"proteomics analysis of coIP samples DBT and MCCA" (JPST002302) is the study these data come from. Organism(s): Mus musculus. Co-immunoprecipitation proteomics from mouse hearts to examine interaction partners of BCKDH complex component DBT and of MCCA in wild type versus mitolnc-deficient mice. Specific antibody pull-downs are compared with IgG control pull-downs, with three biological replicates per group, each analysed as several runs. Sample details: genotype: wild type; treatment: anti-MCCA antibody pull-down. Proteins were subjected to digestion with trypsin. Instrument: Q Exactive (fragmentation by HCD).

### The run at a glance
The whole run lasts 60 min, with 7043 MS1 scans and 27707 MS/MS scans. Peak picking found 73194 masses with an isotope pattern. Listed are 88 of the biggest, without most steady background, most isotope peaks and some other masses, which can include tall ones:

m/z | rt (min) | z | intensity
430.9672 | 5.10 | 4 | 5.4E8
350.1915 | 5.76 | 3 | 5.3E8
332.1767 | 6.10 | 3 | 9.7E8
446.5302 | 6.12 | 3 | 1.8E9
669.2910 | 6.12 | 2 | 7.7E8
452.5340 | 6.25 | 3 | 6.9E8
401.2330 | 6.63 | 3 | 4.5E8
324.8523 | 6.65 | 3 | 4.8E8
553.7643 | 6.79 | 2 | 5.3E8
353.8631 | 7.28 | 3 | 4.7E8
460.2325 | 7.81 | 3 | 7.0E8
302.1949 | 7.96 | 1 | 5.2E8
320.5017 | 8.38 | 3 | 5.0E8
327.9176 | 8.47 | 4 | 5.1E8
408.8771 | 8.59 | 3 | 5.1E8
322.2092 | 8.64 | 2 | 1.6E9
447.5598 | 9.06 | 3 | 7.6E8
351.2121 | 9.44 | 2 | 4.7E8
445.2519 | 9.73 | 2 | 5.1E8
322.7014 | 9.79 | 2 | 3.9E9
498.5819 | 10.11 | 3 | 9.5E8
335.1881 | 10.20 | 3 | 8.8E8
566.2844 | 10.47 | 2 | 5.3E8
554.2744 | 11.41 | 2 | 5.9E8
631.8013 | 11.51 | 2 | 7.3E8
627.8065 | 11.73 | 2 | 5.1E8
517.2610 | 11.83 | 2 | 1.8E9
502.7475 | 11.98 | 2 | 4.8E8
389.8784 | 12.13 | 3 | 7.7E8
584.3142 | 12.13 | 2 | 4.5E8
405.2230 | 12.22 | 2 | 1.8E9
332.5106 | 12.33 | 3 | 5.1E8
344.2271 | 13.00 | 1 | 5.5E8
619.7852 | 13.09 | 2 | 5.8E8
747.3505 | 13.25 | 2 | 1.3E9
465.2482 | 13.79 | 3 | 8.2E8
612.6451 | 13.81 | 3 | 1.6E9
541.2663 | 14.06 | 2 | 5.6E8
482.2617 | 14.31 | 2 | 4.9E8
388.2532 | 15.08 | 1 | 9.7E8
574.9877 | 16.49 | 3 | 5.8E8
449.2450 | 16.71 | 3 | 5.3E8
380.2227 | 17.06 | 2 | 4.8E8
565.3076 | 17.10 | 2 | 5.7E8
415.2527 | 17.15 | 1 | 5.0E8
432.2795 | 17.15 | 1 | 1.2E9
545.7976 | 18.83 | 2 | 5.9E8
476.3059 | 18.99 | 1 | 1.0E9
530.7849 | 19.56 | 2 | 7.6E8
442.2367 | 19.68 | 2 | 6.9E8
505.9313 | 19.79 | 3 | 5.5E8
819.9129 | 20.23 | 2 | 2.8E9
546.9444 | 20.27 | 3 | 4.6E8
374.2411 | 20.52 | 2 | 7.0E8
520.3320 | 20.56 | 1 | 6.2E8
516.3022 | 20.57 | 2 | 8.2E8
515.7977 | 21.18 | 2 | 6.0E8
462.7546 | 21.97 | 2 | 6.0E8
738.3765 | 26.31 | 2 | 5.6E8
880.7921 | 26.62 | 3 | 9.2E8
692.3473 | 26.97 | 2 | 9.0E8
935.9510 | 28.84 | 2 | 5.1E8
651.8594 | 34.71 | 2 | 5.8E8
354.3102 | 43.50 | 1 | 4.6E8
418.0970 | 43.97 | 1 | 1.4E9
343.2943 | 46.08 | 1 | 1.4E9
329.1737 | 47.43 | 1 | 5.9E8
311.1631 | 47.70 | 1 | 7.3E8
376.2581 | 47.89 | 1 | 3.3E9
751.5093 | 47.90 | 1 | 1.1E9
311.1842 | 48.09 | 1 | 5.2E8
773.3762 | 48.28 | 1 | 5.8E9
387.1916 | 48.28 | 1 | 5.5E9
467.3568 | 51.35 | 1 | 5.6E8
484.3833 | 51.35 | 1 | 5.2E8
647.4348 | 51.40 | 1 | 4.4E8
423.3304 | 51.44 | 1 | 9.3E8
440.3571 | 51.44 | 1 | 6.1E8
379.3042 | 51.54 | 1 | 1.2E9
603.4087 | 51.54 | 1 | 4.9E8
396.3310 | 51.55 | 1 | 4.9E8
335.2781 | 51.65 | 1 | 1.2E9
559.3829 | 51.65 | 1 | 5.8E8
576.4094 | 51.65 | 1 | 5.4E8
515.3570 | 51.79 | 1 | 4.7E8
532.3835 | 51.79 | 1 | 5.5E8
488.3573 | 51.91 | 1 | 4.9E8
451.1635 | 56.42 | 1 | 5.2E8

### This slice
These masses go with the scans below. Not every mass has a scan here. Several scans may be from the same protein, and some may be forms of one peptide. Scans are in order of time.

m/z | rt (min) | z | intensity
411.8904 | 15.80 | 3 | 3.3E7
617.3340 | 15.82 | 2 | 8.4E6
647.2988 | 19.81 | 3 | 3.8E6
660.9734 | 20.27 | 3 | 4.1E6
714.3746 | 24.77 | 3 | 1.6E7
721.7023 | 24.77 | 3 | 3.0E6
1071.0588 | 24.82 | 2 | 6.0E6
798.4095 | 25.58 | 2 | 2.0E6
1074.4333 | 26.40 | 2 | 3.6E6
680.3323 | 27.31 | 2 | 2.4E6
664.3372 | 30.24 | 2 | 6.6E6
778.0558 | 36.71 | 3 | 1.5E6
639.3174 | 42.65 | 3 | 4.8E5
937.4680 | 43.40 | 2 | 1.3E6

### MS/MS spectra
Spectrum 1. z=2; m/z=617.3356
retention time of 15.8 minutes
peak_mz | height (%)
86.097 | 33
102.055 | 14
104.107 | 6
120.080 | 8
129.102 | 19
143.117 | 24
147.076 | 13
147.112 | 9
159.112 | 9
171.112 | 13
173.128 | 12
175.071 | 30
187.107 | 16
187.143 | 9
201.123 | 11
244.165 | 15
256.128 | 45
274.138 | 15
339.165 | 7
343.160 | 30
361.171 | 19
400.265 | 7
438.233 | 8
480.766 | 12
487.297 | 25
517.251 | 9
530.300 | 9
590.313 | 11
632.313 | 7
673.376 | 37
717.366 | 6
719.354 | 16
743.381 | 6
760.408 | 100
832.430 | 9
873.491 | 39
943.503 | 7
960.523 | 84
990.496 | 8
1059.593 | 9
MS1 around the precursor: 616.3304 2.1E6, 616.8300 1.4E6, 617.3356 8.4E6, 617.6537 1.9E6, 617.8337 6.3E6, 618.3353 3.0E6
Top candidate: SSVSLSWSRPK
Est. probability: 90%
Source protein: Titin (Ttn, A2ASS6)
Peak labels:
- imm L/I, 86.097
- y1-18, 129.102
- a2, 147.076
- y1, 147.112
- internal SV-28, 159.112
- internal SL-28, 173.128
- b2, 175.071
- internal SV, 187.107
- internal SL, 201.123
- y2, 244.165
- b3-18, 256.128
- b3, 274.138
- b4-18, 343.160
- b4, 361.171
- y3, 400.265
- y8^2+, 480.766
- y4, 487.297
- internal SWSR, 517.251
- y9^2+, 530.300
- y5, 673.376
- y6-17, 743.381
- y6, 760.408
- y7, 873.491
- y8-17, 943.503
- y8, 960.523
- b9, 990.496
- y9, 1059.593

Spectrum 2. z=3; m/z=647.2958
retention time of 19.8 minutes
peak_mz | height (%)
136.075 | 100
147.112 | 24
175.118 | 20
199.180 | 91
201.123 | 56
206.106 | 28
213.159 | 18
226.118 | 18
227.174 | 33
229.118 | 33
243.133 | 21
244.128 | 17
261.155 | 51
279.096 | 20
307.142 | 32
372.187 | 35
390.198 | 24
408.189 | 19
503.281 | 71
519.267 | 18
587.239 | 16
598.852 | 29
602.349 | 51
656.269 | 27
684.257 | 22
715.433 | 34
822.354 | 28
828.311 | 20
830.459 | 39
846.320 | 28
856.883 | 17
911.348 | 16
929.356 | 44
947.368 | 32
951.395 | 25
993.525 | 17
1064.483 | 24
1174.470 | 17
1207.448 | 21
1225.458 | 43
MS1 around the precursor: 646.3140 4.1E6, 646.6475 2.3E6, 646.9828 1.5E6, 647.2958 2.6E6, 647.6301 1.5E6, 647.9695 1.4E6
Top candidate: EADRN[+0.9840]DSGTYDLVLENK
Est. probability: 95%
Source protein: Titin (Ttn, A2ASS6)
Peak labels:
- imm Y, 136.075
- y1, 147.112
- internal DL-28, 201.123
- internal LV, 213.159
- internal DL, 229.118
- internal LE, 243.133
- y2-17, 244.128
- y2, 261.155
- internal YD, 279.096
- y3-18, 372.187
- y3, 390.198
- y4, 503.281
- b5, 587.239
- y5, 602.349
- b6-18, 684.257
- y6, 715.433
- b8-18, 828.311
- y7, 830.459
- b8, 846.320
- b9-18, 929.356
- b9, 947.368
- y8, 993.525
- b11-18, 1207.448
- b11, 1225.458

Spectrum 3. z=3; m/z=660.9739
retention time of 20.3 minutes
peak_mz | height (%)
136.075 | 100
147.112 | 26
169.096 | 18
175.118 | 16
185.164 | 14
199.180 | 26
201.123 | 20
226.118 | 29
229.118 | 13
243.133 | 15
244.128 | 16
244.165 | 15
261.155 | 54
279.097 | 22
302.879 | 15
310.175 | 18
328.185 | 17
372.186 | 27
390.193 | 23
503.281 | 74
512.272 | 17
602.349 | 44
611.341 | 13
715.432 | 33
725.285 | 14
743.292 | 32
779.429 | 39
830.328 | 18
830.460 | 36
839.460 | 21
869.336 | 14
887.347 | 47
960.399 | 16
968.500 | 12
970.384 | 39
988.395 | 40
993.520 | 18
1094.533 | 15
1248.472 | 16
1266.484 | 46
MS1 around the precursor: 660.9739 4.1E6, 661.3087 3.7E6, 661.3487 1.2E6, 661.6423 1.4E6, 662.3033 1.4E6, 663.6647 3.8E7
Compared with scan 2, the neutral mass is about 41.03 Da heavier. Recurring here: that scan's y1, y2, y3, y4, y5, y6, y7 and y8. Moved by the same mass: that scan's b8 to 887.347, b9 to 988.395, b11 to 1266.484.
Top candidate: [+42.0106]-EADRNDSGTYDLVLENK
Est. probability: 70%
Source protein: Titin (Ttn, A2ASS6), if the peptide is right
Peak labels:
- imm Y, 136.075
- y1, 147.112
- internal DL-28, 201.123
- internal DL, 229.118
- internal LE, 243.133
- y2-17, 244.128
- y2, 261.155
- internal YD, 279.097
- internal DLV, 328.185
- y3-18, 372.186
- y3, 390.193
- y4, 503.281
- y5, 602.349
- y6, 715.432
- b6-18, 725.285
- b6, 743.292
- b7, 830.328
- y7, 830.460
- b8-18, 869.336
- b8, 887.347
- a9, 960.399
- b9-18, 970.384
- b9, 988.395
- y8, 993.520
- b11-18, 1248.472
- b11, 1266.484

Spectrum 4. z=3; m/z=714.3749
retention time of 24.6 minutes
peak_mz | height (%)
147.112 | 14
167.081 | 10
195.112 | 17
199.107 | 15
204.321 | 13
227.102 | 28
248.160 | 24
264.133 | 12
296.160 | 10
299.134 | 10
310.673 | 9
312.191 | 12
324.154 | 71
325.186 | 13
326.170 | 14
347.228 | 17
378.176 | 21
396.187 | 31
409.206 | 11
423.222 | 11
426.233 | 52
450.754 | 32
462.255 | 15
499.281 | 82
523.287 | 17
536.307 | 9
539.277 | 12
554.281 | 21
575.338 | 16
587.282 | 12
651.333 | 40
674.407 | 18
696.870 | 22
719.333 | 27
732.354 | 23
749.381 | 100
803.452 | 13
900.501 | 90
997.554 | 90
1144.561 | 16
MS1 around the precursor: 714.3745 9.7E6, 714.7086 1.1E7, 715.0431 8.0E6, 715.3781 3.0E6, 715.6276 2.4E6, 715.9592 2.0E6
Top candidate: TPLNPPEPPSNPPEVLDVTK
Est. probability: 99%
Source protein: Titin (Ttn, A2ASS6)
Peak labels:
- y1, 147.112
- internal PP, 195.112
- b2, 199.107
- internal PE, 227.102
- y2, 248.160
- internal PSN, 299.134
- b3, 312.191
- internal PPE, 324.154
- internal PLN, 325.186
- internal PEV, 326.170
- y3, 347.228
- internal PPSN, 396.187
- b4-17, 409.206
- internal PPEV, 423.222
- b4, 426.233
- y8^2+, 450.754
- y4, 462.255
- y9^2+, 499.281
- b5, 523.287
- internal PPEVL, 536.307
- internal PEVLD, 554.281
- y5, 575.338
- internal PPEVLD, 651.333
- y6, 674.407
- y13^2+, 696.870
- b7-17, 732.354
- b7, 749.381
- y7, 803.452
- y8, 900.501
- y9, 997.554
- b11, 1144.561

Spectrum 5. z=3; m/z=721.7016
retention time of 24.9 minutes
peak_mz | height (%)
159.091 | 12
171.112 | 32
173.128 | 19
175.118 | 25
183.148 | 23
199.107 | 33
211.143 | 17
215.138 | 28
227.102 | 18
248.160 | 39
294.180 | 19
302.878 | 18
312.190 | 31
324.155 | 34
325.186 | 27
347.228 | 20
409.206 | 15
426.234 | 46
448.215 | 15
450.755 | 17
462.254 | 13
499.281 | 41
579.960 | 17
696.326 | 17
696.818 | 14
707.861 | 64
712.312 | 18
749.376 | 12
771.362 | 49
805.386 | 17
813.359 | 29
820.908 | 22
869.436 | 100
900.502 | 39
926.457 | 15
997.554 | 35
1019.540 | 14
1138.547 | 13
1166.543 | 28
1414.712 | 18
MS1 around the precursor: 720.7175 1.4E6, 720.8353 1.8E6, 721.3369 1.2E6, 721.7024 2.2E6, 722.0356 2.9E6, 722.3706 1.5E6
Top candidate: unassigned

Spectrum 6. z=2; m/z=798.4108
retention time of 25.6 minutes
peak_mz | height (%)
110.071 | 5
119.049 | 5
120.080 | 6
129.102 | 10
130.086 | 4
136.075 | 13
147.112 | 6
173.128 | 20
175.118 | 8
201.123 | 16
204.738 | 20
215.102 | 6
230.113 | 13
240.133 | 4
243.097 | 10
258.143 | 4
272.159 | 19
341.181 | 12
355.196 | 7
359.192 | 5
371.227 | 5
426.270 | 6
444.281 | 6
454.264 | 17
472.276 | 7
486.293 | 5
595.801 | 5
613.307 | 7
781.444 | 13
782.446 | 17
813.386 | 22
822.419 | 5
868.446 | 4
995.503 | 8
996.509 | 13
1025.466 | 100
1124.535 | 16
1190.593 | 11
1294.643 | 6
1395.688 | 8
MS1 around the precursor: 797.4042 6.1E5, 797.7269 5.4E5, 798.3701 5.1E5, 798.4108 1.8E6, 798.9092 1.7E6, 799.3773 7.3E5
Top candidate: TVTGLVPDAEYQFR
Est. probability: 90%
Source protein: Titin (Ttn, A2ASS6)
Peak labels:
- imm F, 120.080
- imm Y, 136.075
- a2, 173.128
- y1, 175.118
- b2, 201.123
- internal VTG-18, 240.133
- internal VTG, 258.143
- internal TGL, 272.159
- b4-18, 341.181
- b4, 359.192
- internal VTGL, 371.227
- a5, 444.281
- b5-18, 454.264
- b5, 472.276
- y4, 613.307
- y6, 813.386
- y8, 1025.466
- y9, 1124.535
- y11, 1294.643
- y12, 1395.688

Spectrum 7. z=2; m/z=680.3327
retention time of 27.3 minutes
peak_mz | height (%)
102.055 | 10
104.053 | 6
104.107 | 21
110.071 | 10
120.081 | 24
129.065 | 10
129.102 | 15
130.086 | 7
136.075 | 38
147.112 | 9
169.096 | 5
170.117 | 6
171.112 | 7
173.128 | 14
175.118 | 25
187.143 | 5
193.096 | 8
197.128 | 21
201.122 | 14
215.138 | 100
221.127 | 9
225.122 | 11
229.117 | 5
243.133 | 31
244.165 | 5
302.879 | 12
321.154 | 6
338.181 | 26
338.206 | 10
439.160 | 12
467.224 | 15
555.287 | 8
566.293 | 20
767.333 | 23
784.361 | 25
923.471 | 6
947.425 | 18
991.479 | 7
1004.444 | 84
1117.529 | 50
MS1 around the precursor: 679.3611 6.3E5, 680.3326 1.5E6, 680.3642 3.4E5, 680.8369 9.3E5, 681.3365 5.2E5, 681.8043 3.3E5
Top candidate: EILGYW[+31.9898]VEYR
Est. probability: 90%
Source protein: Titin (Ttn, A2ASS6)
Peak labels:
- a1, 102.055
- imm Y, 136.075
- internal LG, 171.112
- y1, 175.118
- internal VE-28, 201.122
- a2, 215.138
- b2-18, 225.122
- internal VE, 229.117
- b2, 243.133
- y2-17, 321.154
- y2, 338.181
- b3-18, 338.206
- internal GYW[+31.9898], 439.160
- y3, 467.224
- y4, 566.293
- y5-17, 767.333
- y5, 784.361
- y6, 947.425
- y7, 1004.444
- y8, 1117.529

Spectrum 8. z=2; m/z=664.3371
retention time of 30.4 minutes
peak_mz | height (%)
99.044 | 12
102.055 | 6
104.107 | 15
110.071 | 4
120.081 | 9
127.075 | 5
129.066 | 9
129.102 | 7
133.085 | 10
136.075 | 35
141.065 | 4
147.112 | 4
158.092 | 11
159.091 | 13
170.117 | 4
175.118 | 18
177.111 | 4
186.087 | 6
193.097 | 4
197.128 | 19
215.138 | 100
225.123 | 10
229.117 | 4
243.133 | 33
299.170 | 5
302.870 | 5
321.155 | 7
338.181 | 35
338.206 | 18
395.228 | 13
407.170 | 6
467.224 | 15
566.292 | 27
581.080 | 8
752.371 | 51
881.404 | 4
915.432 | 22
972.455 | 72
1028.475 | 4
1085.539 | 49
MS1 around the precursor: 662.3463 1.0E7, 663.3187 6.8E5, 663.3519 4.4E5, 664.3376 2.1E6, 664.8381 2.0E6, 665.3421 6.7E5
Compared with scan 7, the neutral mass is about 31.99 Da lighter. Shared peaks include scan 7's b2, y1, y2, y3 and y4. Shifted by that mass: that scan's y5 to 752.371, y6 to 915.432, y7 to 972.455, y8 to 1085.539.
Top candidate: EILGYWVEYR
Est. probability: 99%
Source protein: Titin (Ttn, A2ASS6)
Peak labels:
- a1, 102.055
- imm Y, 136.075
- y1-17, 158.092
- imm W, 159.091
- y1, 175.118
- a2, 215.138
- b2-18, 225.123
- internal VE, 229.117
- b2, 243.133
- y2-17, 321.155
- y2, 338.181
- b3-18, 338.206
- b4-18, 395.228
- internal GYW, 407.170
- y3, 467.224
- y4, 566.292
- y5, 752.371
- y6, 915.432
- y7, 972.455
- y8, 1085.539

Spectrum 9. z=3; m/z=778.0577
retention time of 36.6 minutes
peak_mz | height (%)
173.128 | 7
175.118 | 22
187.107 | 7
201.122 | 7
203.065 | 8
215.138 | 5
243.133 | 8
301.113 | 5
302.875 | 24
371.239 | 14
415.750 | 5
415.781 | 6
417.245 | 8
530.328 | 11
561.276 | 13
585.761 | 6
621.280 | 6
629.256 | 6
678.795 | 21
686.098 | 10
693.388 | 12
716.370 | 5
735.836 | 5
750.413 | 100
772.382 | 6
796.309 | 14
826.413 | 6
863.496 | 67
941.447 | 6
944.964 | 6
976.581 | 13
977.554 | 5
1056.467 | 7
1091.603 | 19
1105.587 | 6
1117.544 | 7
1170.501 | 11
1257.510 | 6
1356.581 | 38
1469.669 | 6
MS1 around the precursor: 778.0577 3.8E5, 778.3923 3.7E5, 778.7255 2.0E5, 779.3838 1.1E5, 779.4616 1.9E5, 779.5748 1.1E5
Top candidate: VSW[+31.9898]RPPADDGGADILGYILER
Est. probability: 85%
Source protein: Titin (Ttn, A2ASS6)
Peak labels:
- y1, 175.118
- b2, 187.107
- internal LE-28, 215.138
- internal LE, 243.133
- internal DGGA, 301.113
- y3, 417.245
- y4, 530.328
- b4, 561.276
- b11^2+, 585.761
- b12^2+, 621.280
- b13^2+, 678.795
- y5, 693.388
- y6, 750.413
- p-17^3+, 772.382
- b7, 826.413
- y7, 863.496
- b8, 941.447
- y8, 976.581
- b9, 1056.467
- y9, 1091.603
- b11, 1170.501
- b13, 1356.581
- b14, 1469.669

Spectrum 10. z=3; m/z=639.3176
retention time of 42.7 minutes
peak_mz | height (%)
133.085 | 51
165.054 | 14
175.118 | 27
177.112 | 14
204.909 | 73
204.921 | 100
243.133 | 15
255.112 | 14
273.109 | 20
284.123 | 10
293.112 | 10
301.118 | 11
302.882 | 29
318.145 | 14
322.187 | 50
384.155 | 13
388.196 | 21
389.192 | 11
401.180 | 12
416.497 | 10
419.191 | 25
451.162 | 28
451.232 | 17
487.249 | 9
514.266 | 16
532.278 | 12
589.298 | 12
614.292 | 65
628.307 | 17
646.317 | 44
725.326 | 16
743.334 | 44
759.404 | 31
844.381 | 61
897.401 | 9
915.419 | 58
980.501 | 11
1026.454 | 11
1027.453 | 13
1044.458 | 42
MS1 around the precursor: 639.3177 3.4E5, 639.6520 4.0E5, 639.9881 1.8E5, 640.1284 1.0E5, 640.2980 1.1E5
Top candidate: [+42.0106]-QFTIGGLLEATEYEFR
Est. probability: 90%
Source protein: Titin (Ttn, A2ASS6)
Peak labels:
- y1, 175.118
- internal LE, 243.133
- internal EY, 293.112
- b2-17, 301.118
- b2, 318.145
- y2, 322.187
- b3-18, 401.180
- b3, 419.191
- y3, 451.232
- b4-18, 514.266
- b4, 532.278
- b5, 589.298
- y4, 614.292
- b6-18, 628.307
- b6, 646.317
- y5-18, 725.326
- y5, 743.334
- b7, 759.404
- y6, 844.381
- y7-18, 897.401
- y7, 915.419
- y8-18, 1026.454
- y8-18 isotope, 1027.453
- y8, 1044.458

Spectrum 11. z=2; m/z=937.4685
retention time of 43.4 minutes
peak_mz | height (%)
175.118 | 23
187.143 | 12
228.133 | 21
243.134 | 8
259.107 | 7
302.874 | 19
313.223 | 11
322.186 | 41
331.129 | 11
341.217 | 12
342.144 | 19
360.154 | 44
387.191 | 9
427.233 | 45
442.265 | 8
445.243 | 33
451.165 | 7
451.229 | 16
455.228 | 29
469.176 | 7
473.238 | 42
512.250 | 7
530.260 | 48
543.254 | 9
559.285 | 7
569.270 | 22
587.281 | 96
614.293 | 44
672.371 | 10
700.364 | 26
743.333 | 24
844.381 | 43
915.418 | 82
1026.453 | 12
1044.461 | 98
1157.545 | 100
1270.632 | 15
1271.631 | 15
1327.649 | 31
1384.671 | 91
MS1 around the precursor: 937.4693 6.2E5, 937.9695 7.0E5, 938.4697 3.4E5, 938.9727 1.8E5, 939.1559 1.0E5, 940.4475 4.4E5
Relative to scan 10, the neutral mass is about 42.01 Da lighter. Recurring here: scan 10's y1, y2, y3, y4, y5, y6, y7 and y8.
Top candidate: QFTIGGLLEATEYEFR
Est. probability: 99%
Source protein: Titin (Ttn, A2ASS6)
Peak labels:
- y1, 175.118
- internal IGG, 228.133
- internal LE, 243.134
- b2-17, 259.107
- y2, 322.186
- internal IGGL, 341.217
- b3-17, 360.154
- y3, 451.229
- b4-17, 473.238
- b5-17, 530.260
- b6-17, 587.281
- y4, 614.293
- b7-17, 700.364
- y5, 743.333
- y6, 844.381
- y7, 915.418
- y8-18, 1026.453
- y8, 1044.461
- y9, 1157.545
- y10, 1270.632
- y10 isotope, 1271.631
- y11, 1327.649
- y12, 1384.671

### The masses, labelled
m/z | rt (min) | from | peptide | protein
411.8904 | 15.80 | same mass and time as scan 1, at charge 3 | SSVSLSWSRPK | Ttn
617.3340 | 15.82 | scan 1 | SSVSLSWSRPK | Ttn
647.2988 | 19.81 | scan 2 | EADRN[+0.9840]DSGTYDLVLENK | Ttn
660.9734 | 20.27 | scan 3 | [+42.0106]-EADRNDSGTYDLVLENK (uncertain) | Ttn, if the peptide is right
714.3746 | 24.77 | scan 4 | TPLNPPEPPSNPPEVLDVTK | Ttn
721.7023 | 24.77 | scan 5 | unlabelled | -
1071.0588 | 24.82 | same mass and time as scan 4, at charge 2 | TPLNPPEPPSNPPEVLDVTK | Ttn
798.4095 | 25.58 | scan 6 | TVTGLVPDAEYQFR | Ttn
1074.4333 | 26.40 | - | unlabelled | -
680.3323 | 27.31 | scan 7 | EILGYW[+31.9898]VEYR | Ttn
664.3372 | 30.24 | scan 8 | EILGYWVEYR | Ttn
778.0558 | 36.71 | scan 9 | VSW[+31.9898]RPPADDGGADILGYILER | Ttn
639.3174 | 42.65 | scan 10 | [+42.0106]-QFTIGGLLEATEYEFR | Ttn
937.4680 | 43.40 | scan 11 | QFTIGGLLEATEYEFR | Ttn

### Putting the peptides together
- Scans 1, 2, 4, 6, 7, 8, 9, 10 and 11: 7 peptides of Titin (Ttn, A2ASS6). These scans cover residues 31985-32001, 32036-32056, 32113-32143, 32179-32192, 32250-32259 and 32278-32293 of its 35213 residues. Scan 3 may belong here too.